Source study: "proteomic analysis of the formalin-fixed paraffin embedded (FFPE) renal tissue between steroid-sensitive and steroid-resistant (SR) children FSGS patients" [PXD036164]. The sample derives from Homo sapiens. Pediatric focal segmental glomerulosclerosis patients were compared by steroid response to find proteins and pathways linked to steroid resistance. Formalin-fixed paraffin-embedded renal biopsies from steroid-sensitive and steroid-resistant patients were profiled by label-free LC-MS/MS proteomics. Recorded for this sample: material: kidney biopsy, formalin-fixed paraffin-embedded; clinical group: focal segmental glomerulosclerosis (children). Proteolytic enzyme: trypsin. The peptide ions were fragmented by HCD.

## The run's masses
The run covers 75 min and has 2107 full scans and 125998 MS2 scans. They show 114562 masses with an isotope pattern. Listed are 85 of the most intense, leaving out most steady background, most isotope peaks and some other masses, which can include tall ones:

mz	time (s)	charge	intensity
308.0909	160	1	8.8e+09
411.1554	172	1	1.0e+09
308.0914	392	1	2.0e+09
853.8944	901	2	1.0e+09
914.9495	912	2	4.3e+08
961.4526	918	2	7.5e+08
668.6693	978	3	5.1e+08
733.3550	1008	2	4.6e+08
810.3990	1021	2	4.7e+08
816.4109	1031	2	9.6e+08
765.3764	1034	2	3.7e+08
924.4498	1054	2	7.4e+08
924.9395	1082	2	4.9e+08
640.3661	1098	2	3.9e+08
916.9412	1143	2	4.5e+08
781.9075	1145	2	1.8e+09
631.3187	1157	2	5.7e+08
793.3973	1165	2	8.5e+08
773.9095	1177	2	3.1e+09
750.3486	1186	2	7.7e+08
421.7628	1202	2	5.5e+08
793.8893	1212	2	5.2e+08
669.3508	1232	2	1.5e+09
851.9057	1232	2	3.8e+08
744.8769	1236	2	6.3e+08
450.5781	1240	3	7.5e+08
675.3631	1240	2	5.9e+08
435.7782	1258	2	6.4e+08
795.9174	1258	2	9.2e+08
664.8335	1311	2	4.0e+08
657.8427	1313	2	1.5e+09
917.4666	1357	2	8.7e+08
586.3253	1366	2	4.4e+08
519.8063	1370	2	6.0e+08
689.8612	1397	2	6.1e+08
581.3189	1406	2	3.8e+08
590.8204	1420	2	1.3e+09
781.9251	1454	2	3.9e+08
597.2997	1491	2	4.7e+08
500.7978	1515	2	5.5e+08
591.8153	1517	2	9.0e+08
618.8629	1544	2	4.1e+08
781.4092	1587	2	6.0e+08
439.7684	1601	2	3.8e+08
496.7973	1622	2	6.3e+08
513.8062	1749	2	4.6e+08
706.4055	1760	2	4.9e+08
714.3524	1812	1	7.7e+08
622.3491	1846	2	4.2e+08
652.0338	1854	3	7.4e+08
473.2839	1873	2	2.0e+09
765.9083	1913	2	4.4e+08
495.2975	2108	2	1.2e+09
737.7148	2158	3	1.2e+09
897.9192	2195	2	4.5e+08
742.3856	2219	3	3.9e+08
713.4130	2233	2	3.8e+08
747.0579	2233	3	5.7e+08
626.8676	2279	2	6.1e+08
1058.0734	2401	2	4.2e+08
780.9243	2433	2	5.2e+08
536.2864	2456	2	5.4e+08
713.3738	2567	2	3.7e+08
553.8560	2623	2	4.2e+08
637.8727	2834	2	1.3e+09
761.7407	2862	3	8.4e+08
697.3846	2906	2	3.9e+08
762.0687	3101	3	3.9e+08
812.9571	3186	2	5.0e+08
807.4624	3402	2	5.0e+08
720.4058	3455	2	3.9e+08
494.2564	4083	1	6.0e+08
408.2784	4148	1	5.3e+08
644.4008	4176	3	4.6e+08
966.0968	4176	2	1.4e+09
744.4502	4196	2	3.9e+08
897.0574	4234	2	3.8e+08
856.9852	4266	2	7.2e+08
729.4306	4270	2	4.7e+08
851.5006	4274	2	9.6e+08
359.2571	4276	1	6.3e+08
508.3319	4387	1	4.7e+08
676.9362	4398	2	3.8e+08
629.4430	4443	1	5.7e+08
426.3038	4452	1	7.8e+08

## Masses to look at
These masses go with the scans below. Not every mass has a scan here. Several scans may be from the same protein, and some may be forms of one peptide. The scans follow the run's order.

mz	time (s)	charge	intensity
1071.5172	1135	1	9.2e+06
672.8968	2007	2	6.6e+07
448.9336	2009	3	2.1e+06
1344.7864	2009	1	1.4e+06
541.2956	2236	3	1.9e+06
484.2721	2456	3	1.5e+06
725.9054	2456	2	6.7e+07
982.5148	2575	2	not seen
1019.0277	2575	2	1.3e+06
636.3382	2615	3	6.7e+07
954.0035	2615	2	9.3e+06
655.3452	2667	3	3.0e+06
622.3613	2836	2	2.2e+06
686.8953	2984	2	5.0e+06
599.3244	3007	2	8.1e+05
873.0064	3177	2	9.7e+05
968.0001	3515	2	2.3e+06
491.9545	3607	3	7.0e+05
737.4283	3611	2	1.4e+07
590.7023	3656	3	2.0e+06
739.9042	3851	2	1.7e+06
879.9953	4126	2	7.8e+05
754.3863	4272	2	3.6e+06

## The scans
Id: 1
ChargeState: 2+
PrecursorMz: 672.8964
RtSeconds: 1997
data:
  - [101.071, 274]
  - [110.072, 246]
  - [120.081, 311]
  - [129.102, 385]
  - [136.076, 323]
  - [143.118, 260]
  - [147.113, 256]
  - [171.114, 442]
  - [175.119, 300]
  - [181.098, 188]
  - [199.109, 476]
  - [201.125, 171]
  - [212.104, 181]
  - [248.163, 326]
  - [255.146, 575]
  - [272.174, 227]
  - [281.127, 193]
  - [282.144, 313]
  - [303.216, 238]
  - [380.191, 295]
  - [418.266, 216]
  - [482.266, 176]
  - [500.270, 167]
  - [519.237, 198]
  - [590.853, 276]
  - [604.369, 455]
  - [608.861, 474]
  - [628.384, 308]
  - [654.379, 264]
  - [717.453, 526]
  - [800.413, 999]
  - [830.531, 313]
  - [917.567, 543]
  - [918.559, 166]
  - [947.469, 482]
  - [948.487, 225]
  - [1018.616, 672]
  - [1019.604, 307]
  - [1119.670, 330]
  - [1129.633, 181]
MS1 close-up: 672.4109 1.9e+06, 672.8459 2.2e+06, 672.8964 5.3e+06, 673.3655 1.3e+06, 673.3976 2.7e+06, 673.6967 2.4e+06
Ranking: {"GAPTTSLISVAVTK": "99%"}
Source protein: Alpha-aminoadipic semialdehyde dehydrogenase (ALDH7A1, P49419)
Annotation: a2+ at 101.071, y1-H2O+ at 129.102, y1+ at 147.113, y2+ at 248.163, y4+ at 418.266, int PTTSL at 500.270, y6+ at 604.369, y12++ at 608.861, y7+ at 717.453, y8+ at 830.531, y9+ at 917.567, y10+ at 1018.616, y11+ at 1119.670

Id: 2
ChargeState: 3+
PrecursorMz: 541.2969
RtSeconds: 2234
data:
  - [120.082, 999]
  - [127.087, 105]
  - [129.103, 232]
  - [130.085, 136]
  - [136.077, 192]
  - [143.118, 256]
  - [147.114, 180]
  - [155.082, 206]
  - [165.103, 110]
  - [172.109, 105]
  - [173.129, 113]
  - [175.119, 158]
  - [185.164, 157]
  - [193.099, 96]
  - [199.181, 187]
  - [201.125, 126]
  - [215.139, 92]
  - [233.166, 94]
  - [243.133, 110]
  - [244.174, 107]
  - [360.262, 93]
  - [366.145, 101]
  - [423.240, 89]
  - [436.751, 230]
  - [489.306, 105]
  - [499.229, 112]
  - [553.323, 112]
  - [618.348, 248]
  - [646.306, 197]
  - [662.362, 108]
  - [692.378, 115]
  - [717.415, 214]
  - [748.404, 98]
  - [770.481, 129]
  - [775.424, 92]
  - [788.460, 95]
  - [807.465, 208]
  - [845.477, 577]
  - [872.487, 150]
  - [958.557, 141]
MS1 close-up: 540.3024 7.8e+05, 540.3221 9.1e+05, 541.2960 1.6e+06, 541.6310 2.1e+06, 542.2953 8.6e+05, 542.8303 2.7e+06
Ranking: {"QAVSMFLGAVEEAK(me)K": "85%"}
Source protein: Alpha-aminoadipic semialdehyde dehydrogenase (ALDH7A1, P49419)
Annotation: imm(F) at 120.082, y1-H2O+ at 129.103, y1-NH3+ at 130.085, y1+ at 147.114, a2+ at 172.109, y3+ at 360.262, y8++ at 423.240, y4+ at 489.306, b5-H2O+ at 499.229, y10++ at 553.323, y5+ at 618.348, b6-H2O+ at 646.306, y12++ at 662.362, y6+ at 717.415, y7+ at 788.460, y8+ at 845.477, y9+ at 958.557

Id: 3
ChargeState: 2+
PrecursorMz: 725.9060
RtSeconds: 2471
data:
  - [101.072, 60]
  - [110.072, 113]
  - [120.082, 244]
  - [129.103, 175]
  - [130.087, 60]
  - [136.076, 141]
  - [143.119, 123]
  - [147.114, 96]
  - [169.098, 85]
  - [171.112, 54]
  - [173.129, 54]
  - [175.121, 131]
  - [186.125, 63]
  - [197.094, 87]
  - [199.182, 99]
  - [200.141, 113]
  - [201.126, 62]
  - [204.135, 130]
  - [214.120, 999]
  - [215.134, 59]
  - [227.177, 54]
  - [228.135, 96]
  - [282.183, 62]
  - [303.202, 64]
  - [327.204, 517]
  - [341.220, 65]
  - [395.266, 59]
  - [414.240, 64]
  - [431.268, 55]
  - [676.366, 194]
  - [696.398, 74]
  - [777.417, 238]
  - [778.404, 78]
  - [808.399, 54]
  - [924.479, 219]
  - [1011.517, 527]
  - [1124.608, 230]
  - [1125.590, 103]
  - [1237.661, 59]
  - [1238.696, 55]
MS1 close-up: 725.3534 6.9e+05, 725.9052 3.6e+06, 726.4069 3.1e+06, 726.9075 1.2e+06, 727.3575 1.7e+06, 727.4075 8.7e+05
Ranking: {"VNLLSFTGSTQVGK": "99%"}
Source protein: Alpha-aminoadipic semialdehyde dehydrogenase (ALDH7A1, P49419)
Annotation: imm(Q) at 101.072, imm(F) at 120.082, y1-H2O+ at 129.103, y1-NH3+ at 130.087, y1+ at 147.114, int LS-CO at 173.129, a2+ at 186.125, b2-NH3+ at 197.094, int LL-CO at 199.182, int NL-CO at 200.141, int LS at 201.126, y2+ at 204.135, b2+ at 214.120, int LL at 227.177, int NL at 228.135, y3+ at 303.202, b3+ at 327.204, int NLL at 341.220, y4-NH3+ at 414.240, y4+ at 431.268, y7+ at 676.366, y8+ at 777.417, y9+ at 924.479, y10+ at 1011.517, y11+ at 1124.608

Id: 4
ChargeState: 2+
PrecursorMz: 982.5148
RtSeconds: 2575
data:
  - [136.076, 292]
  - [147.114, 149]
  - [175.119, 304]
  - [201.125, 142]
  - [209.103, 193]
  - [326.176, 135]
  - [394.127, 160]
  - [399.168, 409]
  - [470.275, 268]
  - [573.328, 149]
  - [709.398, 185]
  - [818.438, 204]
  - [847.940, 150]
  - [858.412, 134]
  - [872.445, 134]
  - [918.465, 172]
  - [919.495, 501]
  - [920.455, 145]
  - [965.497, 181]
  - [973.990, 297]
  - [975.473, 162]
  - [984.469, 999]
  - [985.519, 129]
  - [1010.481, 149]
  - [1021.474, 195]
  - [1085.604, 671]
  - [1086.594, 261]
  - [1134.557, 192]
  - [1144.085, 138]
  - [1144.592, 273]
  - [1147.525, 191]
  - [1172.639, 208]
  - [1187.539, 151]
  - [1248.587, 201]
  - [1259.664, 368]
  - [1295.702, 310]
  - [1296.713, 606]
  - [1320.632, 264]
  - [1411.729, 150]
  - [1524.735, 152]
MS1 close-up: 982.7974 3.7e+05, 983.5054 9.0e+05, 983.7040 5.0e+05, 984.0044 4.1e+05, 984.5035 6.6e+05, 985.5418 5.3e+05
Ranking: {"VGNPWDPNVLYGPLH(cam)TK": "35%"}
Source protein: Alpha-aminoadipic semialdehyde dehydrogenase (ALDH7A1, P49419), if the peptide is right
Annotation: imm(Y) at 136.076, y1+ at 147.114, y6+ at 709.398, y7+ at 872.445, p-NH3++ at 973.990, y11+ at 1295.702

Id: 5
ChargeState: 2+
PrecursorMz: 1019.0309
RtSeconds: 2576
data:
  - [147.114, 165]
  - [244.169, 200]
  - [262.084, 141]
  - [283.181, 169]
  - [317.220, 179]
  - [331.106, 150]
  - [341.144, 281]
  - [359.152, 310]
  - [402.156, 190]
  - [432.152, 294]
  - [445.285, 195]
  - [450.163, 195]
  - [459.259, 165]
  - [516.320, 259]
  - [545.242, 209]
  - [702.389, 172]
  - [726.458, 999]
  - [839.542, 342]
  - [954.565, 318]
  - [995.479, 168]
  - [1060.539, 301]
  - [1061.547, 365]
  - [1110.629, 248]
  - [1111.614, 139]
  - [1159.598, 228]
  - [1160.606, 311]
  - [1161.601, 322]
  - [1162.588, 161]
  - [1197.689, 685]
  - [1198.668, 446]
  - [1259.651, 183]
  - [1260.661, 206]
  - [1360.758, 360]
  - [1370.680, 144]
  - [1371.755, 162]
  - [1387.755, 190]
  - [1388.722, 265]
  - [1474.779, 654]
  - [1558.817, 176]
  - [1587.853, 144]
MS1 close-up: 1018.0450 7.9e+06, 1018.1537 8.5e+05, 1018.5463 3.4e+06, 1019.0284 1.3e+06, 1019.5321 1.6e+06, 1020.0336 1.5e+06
Ranking: {"STC(cam)TINYSK(fo)DLPLAQGIK": "90%"}
Source protein: Alpha-aminoadipic semialdehyde dehydrogenase (ALDH7A1, P49419)
Annotation: y1+ at 147.114, y3+ at 317.220, b3-H2O+ at 331.106, b4-H2O+ at 432.152, y4+ at 445.285, b4+ at 450.163, y5+ at 516.320, b5-H2O+ at 545.242, y7+ at 726.458, y8+ at 839.542, y9+ at 954.565, y11+ at 1197.689, y12+ at 1360.758, y13+ at 1474.779

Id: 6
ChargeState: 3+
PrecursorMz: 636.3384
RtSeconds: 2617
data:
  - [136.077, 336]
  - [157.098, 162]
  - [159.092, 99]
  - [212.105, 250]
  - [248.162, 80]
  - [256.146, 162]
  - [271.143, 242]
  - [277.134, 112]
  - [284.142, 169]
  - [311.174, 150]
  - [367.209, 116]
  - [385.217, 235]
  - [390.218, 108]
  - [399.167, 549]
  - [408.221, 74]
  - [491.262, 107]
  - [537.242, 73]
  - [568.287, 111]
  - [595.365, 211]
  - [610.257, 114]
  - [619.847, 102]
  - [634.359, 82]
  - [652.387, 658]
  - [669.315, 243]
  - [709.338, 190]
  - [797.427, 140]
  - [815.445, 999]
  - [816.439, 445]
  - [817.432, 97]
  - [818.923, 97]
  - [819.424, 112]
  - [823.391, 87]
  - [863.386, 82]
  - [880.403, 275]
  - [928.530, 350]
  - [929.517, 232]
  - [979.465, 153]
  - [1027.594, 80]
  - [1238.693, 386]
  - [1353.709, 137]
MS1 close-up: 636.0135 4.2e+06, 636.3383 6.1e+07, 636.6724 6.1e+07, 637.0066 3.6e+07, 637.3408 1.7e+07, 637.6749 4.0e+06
Ranking: {"VGNPWDPNVLYGPLHTK": "99%"}
Source protein: Alpha-aminoadipic semialdehyde dehydrogenase (ALDH7A1, P49419)
Annotation: imm(Y) at 136.077, b2+ at 157.098, imm(W) at 159.092, int NP at 212.105, y2+ at 248.162, int PW-CO at 256.146, b3+ at 271.143, int PW at 284.142, int PNV at 311.174, y3-H2O+ at 367.209, y3+ at 385.217, int PWD at 399.167, y7++ at 408.221, b5-NH3+ at 537.242, y5+ at 595.365, y11++ at 619.847, y6-H2O+ at 634.359, y6+ at 652.387, y7-H2O+ at 797.427, y7+ at 815.445, y14++ at 818.923, y14++ 13C at 819.424, b8+ at 880.403, y8+ at 928.530, b9+ at 979.465, y9+ at 1027.594, y11+ at 1238.693, y12+ at 1353.709

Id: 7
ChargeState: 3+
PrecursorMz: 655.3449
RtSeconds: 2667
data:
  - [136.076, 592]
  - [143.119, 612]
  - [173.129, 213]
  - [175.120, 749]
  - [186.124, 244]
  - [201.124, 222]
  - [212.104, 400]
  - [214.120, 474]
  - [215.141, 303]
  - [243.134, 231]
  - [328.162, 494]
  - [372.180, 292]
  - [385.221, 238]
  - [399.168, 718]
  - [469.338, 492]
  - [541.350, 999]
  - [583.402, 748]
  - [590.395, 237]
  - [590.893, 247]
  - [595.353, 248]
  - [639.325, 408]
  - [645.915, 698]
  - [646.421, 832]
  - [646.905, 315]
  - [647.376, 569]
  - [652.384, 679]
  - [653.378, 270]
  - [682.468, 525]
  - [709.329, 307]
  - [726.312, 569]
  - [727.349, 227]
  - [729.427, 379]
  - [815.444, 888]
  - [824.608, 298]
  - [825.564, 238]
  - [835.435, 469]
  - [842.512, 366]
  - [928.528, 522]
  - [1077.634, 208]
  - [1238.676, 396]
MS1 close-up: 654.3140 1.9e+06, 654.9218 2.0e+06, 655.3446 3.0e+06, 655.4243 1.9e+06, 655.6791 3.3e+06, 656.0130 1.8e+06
Compared with scan 6, the neutral mass is about 57.02 Da heavier. The peaks in common include scan 6's y3+, y5+, y6+, y7+, y8+ and y11+. Moved by the same mass: that scan's b2+ to 214.120, b3+ to 328.162.
Ranking: {"(cam)-VGNPWDPNVLYGPLHTK": "75%"}
Source protein: Alpha-aminoadipic semialdehyde dehydrogenase (ALDH7A1, P49419), if the peptide is right
Annotation: imm(Y) at 136.076, a2+ at 186.124, b2+ at 214.120, b3+ at 328.162, y3+ at 385.221, int PWD at 399.168, y5+ at 595.353, y6+ at 652.384, int PWDPNV at 709.329, b6+ at 726.312, y7+ at 815.444, y8+ at 928.528, y11+ at 1238.676

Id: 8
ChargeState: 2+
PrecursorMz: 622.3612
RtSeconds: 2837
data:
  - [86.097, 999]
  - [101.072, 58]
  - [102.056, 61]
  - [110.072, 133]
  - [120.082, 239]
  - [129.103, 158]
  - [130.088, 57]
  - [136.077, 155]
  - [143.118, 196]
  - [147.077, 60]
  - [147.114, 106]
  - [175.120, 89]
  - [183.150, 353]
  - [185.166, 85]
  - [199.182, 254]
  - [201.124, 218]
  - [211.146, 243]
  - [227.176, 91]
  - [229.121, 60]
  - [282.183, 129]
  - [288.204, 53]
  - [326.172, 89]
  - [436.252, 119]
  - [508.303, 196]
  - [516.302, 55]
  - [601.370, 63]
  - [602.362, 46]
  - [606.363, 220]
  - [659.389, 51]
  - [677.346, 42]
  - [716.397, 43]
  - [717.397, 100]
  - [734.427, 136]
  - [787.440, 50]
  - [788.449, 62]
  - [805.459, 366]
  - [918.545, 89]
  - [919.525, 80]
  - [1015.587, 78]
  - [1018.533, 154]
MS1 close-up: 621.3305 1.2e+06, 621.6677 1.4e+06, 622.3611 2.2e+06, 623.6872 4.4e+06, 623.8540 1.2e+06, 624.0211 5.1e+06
Ranking: {"DLPLAQGIK(me)FQ": "85%"}
Source protein: Alpha-aminoadipic semialdehyde dehydrogenase (ALDH7A1, P49419)
Annotation: imm(L/I) at 86.097, imm(Q) at 101.072, imm(F) at 120.082, y1+ at 147.077, int LP-CO at 183.150, a2+ at 201.124, int LP at 211.146, b2+ at 229.121, int PLA at 282.183, b3+ at 326.172, y3+ at 436.252, y9++ at 508.303, y5+ at 606.363, y6-NH3+ at 717.397, y6+ at 734.427, y7+ at 805.459, y8+ at 918.545, y9+ at 1015.587

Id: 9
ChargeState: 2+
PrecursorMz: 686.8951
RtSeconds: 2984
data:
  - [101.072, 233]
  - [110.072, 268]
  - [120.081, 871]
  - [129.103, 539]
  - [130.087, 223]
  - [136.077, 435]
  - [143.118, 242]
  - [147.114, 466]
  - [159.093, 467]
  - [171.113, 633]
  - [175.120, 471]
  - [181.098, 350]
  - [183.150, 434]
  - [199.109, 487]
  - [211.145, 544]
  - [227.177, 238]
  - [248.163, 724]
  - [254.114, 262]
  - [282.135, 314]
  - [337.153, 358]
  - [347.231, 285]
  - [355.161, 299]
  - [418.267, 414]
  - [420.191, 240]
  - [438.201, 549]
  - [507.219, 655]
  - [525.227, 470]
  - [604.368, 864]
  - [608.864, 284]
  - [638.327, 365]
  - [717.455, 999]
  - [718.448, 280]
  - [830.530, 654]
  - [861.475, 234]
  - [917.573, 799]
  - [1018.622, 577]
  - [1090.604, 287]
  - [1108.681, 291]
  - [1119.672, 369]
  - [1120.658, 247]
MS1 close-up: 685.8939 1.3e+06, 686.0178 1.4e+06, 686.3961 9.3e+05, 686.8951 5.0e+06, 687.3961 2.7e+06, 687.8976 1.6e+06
Against scan 1, this peptide measures about 28.00 Da heavier. Recurring here: that scan's y4+, y6+, y7+, y8+, y9+, y10+, y11+ and y12++.
Ranking: {"(fo)-GAPTTSLISVAVTK": "90%"}
Source protein: Alpha-aminoadipic semialdehyde dehydrogenase (ALDH7A1, P49419)
Annotation: y1-H2O+ at 129.103, y1-NH3+ at 130.087, int VA-CO at 143.118, y1+ at 147.114, int VA at 171.113, int PT-H2O at 181.098, int PT at 199.109, int LI at 227.177, y2+ at 248.163, b3+ at 254.114, b4-H2O+ at 337.153, y3+ at 347.231, b4+ at 355.161, y4+ at 418.267, b5-H2O+ at 438.201, b6-H2O+ at 525.227, y6+ at 604.368, y12++ at 608.864, b7-H2O+ at 638.327, y7+ at 717.455, y8+ at 830.530, y9+ at 917.573, y10+ at 1018.622, y11+ at 1119.672

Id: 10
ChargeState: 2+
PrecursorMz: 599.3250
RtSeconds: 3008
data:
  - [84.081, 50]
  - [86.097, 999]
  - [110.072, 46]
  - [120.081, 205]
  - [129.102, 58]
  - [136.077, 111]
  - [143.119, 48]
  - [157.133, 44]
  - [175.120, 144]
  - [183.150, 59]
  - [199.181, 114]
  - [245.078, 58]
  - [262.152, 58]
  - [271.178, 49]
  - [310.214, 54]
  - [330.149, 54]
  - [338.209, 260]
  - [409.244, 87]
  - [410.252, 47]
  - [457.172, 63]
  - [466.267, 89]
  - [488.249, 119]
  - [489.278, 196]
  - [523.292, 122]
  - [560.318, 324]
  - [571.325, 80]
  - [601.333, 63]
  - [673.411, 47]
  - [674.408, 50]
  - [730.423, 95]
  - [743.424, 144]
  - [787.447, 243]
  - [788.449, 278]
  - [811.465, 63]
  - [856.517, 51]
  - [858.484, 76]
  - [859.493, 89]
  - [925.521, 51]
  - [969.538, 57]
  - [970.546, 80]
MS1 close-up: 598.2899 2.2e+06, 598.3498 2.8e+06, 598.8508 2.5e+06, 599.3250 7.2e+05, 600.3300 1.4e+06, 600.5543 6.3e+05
Ranking: {"(fo)-MIGGPILPSER": "75%"}
Source protein: Alpha-aminoadipic semialdehyde dehydrogenase (ALDH7A1, P49419), if the peptide is right
Annotation: imm(L/I) at 86.097, y1+ at 175.120, b3+ at 330.149, y4+ at 488.249, y5+ at 601.333, y7+ at 811.465, y9+ at 925.521

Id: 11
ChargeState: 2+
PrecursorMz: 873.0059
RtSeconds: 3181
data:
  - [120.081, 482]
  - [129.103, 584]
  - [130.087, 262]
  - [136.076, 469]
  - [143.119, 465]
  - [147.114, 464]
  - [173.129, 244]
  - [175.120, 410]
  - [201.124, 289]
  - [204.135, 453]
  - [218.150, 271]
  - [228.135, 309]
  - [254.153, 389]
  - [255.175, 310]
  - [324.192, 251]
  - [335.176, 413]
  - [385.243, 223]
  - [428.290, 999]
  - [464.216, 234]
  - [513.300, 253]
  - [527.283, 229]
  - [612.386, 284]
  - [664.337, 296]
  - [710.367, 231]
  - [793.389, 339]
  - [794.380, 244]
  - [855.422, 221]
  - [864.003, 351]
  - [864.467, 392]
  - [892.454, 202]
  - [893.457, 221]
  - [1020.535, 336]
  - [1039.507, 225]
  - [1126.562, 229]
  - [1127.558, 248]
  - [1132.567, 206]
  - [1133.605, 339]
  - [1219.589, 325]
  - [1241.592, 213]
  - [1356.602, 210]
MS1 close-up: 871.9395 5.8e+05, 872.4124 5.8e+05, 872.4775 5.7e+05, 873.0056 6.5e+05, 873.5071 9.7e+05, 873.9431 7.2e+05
Ranking: {"EK(me)IQVLGSLVSLEMGK": "65%", "E(me)KIQVLGSLVSLEMGK": "25%"}
Same sequence; the site is what is uncertain.
Source protein: Alpha-aminoadipic semialdehyde dehydrogenase (ALDH7A1, P49419)
Annotation under the best match: y1-H2O+ at 129.103, y1-NH3+ at 130.087, y1+ at 147.114, y2+ at 204.135, b2-H2O+ at 254.153, y3+ at 335.176, b3+ at 385.243, y4+ at 464.216, b4+ at 513.300, y6+ at 664.337, p-H2O++ at 864.003, p-NH3++ at 864.467, y10+ at 1020.535, y11+ at 1133.605

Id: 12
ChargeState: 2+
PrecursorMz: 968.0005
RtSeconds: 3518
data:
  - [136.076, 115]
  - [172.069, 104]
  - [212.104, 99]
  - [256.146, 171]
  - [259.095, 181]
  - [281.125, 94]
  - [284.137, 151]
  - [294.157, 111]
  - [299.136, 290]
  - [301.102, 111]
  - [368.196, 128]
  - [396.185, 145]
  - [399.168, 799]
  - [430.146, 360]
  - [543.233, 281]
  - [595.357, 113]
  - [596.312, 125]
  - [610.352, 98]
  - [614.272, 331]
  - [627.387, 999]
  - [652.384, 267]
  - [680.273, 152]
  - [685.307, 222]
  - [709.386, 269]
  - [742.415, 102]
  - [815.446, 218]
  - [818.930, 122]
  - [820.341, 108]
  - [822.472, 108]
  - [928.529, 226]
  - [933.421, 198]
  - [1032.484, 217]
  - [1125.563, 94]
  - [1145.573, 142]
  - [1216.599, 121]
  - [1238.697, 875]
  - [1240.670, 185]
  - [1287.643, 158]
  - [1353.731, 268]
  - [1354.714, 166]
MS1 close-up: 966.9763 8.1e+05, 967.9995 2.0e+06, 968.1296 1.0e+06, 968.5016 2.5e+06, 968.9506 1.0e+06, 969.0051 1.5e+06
Relative to scan 6, the neutral mass is about 27.99 Da heavier. Shared peaks include that scan's y5+, y6+, y7+, y8+, y11+, y12+ and y14++. Shifted by that mass: scan 6's b3+ to 299.136.
Ranking: {"(fo)-VGNPWDPNVLYGPLHTK": "75%"}
Source protein: Alpha-aminoadipic semialdehyde dehydrogenase (ALDH7A1, P49419), if the peptide is right
Annotation: imm(Y) at 136.076, b3-H2O+ at 281.125, b3+ at 299.136, y3-NH3+ at 368.196, b4+ at 396.185, int PWD at 399.168, y5+ at 595.357, y6+ at 652.384, b6-NH3+ at 680.273, y7+ at 815.446, y14++ at 818.930, y8+ at 928.529, y11+ at 1238.697, y12+ at 1353.731

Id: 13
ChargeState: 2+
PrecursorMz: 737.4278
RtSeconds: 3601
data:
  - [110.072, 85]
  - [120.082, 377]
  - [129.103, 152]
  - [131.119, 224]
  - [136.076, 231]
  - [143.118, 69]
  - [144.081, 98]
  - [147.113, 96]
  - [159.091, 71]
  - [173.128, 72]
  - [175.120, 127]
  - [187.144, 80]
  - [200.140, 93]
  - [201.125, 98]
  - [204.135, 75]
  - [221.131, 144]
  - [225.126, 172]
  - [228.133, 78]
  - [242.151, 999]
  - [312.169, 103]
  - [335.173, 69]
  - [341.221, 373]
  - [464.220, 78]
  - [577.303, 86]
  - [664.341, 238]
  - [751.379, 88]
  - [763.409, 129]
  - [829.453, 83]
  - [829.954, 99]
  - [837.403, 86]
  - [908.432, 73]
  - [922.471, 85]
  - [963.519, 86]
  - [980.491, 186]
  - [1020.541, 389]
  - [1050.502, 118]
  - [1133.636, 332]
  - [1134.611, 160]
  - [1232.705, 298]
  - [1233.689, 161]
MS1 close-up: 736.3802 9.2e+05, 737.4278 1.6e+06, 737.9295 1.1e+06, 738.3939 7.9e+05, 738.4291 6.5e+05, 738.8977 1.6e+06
Ranking: {"IQVLGSLVSLEMGK": "99%"}
Source protein: Alpha-aminoadipic semialdehyde dehydrogenase (ALDH7A1, P49419)
Annotation: y1-H2O+ at 129.103, y1+ at 147.113, int SL-CO at 173.128, int SL at 201.125, y2+ at 204.135, b2-NH3+ at 225.126, b2+ at 242.151, y3+ at 335.173, b3+ at 341.221, y4+ at 464.220, y5+ at 577.303, y6+ at 664.341, y7+ at 763.409, y9+ at 963.519, y10+ at 1020.541, y11+ at 1133.636, y12+ at 1232.705

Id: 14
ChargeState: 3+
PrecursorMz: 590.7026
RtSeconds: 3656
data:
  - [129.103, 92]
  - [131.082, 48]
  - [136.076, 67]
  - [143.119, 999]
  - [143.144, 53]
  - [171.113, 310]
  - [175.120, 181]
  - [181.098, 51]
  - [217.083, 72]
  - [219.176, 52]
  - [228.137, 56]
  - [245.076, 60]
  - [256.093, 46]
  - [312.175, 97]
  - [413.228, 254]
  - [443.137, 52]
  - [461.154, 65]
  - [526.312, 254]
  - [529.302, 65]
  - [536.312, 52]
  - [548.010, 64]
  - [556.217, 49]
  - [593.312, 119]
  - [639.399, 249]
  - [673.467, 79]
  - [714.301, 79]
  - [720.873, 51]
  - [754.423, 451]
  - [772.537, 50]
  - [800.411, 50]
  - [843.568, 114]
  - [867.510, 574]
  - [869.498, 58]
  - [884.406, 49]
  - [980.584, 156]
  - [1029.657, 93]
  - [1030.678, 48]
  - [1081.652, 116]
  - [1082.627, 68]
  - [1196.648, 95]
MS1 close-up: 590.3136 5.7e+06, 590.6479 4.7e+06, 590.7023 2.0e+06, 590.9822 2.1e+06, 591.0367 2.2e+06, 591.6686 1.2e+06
Relative to scan 1, the neutral mass is about 425.31 Da heavier. Shifted by that mass: that scan's y2+ to 673.467 (y6+ here), y4+ to 843.568 (y8+ here), y6+ to 1029.657 (y10+ here).
Ranking: {"GAPTTSLISVAVTKIIAK": "60%"}
Source protein: Alpha-aminoadipic semialdehyde dehydrogenase (ALDH7A1, P49419), if the peptide is right
Annotation: y1-H2O+ at 129.103, y16+++ at 548.010, y6+ at 673.467, y7+ at 772.537, y8+ at 843.568, y10+ at 1029.657
Likely co-fragmented peptide: GLGTDEDTIIDIITHR (3+, m/z 590.31): b2+ at 171.113, y1+ at 175.120, y2+ at 312.175, y3+ at 413.228, y4+ at 526.312, y6+ at 754.423, y7+ at 867.510, y8+ at 980.584

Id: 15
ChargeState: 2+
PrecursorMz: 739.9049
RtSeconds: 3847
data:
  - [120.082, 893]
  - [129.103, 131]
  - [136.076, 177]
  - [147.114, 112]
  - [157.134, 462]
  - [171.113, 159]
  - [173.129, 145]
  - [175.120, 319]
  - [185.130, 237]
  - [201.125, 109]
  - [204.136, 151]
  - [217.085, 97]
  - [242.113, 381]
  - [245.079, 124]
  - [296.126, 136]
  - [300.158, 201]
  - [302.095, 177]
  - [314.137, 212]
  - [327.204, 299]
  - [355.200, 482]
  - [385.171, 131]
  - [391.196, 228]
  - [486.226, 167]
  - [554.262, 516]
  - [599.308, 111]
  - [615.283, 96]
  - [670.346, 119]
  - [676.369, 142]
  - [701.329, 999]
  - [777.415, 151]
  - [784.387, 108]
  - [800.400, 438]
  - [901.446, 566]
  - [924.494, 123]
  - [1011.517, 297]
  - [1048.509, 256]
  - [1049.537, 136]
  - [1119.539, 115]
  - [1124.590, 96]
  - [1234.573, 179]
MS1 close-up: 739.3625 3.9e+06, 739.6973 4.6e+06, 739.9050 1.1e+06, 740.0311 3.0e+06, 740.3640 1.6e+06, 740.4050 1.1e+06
Against scan 3, the neutral mass is about 28.00 Da heavier. The peaks in common include that scan's y1+, y2+, y7+, y8+, y9+, y10+ and y11+. Shifted by that mass: scan 3's b2+ to 242.113, b3+ to 355.200.
Ranking: {"(fo)-VNLLSFTGSTQVGK": "85%"}
Source protein: Alpha-aminoadipic semialdehyde dehydrogenase (ALDH7A1, P49419)
Annotation: imm(F) at 120.082, y1-H2O+ at 129.103, y1+ at 147.114, y2+ at 204.136, b2+ at 242.113, a3+ at 327.204, b3+ at 355.200, y7+ at 676.369, y8+ at 777.415, y9+ at 924.494, y10+ at 1011.517, y11+ at 1124.590

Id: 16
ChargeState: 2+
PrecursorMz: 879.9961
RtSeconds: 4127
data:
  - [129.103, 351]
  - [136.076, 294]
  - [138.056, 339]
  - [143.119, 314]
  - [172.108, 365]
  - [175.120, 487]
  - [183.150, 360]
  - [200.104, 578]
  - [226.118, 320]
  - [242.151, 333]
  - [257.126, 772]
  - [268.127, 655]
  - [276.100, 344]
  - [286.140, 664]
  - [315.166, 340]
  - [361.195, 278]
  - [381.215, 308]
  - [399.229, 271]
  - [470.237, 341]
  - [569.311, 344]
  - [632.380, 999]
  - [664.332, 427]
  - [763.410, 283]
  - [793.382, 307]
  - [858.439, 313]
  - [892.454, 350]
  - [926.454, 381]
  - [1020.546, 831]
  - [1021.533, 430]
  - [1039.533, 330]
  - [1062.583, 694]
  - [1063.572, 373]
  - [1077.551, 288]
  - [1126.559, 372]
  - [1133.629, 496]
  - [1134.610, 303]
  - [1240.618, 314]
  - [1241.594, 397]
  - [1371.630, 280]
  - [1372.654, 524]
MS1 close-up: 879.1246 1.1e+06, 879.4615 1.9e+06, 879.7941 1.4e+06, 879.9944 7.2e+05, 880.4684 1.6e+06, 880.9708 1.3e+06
Ranking: {"EK(fo)IQVLGSLVSLEMGK": "35%", "(fo)-EKIQVLGSLVSLEMGK": "5%"}
Same sequence; the site is what is uncertain.
Source protein: Alpha-aminoadipic semialdehyde dehydrogenase (ALDH7A1, P49419), if the peptide is right
Annotation under the best match: y1-H2O+ at 129.103, b2-H2O+ at 268.127, b2+ at 286.140, b3-H2O+ at 381.215, b3+ at 399.229, y6+ at 664.332, y7+ at 763.410, y10+ at 1020.546, y11+ at 1133.629

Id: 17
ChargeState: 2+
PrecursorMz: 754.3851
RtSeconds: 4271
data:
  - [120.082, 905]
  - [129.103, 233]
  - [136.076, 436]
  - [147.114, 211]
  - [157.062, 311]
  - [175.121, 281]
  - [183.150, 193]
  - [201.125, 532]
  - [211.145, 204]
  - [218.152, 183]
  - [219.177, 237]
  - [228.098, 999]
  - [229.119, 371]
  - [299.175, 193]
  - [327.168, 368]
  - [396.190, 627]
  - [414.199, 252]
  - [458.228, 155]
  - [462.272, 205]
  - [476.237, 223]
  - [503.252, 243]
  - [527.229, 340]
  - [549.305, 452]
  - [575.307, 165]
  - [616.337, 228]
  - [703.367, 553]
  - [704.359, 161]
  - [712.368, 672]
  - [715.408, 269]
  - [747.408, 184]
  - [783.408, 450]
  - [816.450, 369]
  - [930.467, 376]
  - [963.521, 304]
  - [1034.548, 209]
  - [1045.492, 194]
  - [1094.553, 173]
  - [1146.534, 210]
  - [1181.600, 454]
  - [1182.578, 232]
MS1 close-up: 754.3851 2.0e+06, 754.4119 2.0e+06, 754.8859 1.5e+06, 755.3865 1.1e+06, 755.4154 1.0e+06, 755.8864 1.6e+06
Ranking: {"(fo)-QAVSMFLGAVEEAK": "90%"}
Source protein: Alpha-aminoadipic semialdehyde dehydrogenase (ALDH7A1, P49419)
Annotation: imm(F) at 120.082, y1-H2O+ at 129.103, y1+ at 147.114, b1+ at 157.062, y2-NH3+ at 201.125, y2+ at 218.152, b2+ at 228.098, int VE at 229.119, a3+ at 299.175, b3+ at 327.168, b4-H2O+ at 396.190, b4+ at 414.199, y4-H2O+ at 458.228, y4+ at 476.237, b5-H2O+ at 527.229, y5+ at 575.307, y7+ at 703.367, y8+ at 816.450, y9+ at 963.521, y10+ at 1094.553, y11+ at 1181.600

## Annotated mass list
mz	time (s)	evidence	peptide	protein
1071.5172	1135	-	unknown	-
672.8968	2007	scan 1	GAPTTSLISVAVTK	ALDH7A1
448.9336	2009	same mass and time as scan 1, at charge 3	GAPTTSLISVAVTK	ALDH7A1
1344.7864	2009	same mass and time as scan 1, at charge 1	GAPTTSLISVAVTK	ALDH7A1
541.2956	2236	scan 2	QAVSMFLGAVEEAK(me)K	ALDH7A1
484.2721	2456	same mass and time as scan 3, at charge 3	VNLLSFTGSTQVGK	ALDH7A1
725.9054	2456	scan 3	VNLLSFTGSTQVGK	ALDH7A1
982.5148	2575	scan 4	VGNPWDPNVLYGPLH(cam)TK (only a guess)	ALDH7A1, if the peptide is right
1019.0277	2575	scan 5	STC(cam)TINYSK(fo)DLPLAQGIK	ALDH7A1
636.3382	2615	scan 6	VGNPWDPNVLYGPLHTK	ALDH7A1
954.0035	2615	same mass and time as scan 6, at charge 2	VGNPWDPNVLYGPLHTK	ALDH7A1
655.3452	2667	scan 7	(cam)-VGNPWDPNVLYGPLHTK (uncertain)	ALDH7A1, if the peptide is right
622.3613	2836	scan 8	DLPLAQGIK(me)FQ	ALDH7A1
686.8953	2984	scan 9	(fo)-GAPTTSLISVAVTK	ALDH7A1
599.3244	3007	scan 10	(fo)-MIGGPILPSER (uncertain)	ALDH7A1, if the peptide is right
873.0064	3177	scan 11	EK(me)IQVLGSLVSLEMGK (site uncertain)	ALDH7A1
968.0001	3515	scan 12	(fo)-VGNPWDPNVLYGPLHTK (uncertain)	ALDH7A1, if the peptide is right
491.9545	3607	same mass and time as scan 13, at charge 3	IQVLGSLVSLEMGK	ALDH7A1
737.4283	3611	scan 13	IQVLGSLVSLEMGK	ALDH7A1
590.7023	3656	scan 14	GAPTTSLISVAVTKIIAK (uncertain)	ALDH7A1, if the peptide is right
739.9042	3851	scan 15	(fo)-VNLLSFTGSTQVGK	ALDH7A1
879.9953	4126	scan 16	EK(fo)IQVLGSLVSLEMGK (only a guess)	ALDH7A1, if the peptide is right
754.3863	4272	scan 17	(fo)-QAVSMFLGAVEEAK	ALDH7A1

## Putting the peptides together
- Scans 1, 2, 3, 5, 6, 8, 9, 11, 13, 15 and 17: 9 peptides of Alpha-aminoadipic semialdehyde dehydrogenase (ALDH7A1, P49419). These scans cover residues 123-138, 219-232, 267-280, 359-390 and 520-539 of its 539 residues. Scans 4, 7, 10, 12, 14 and 16 may belong here too.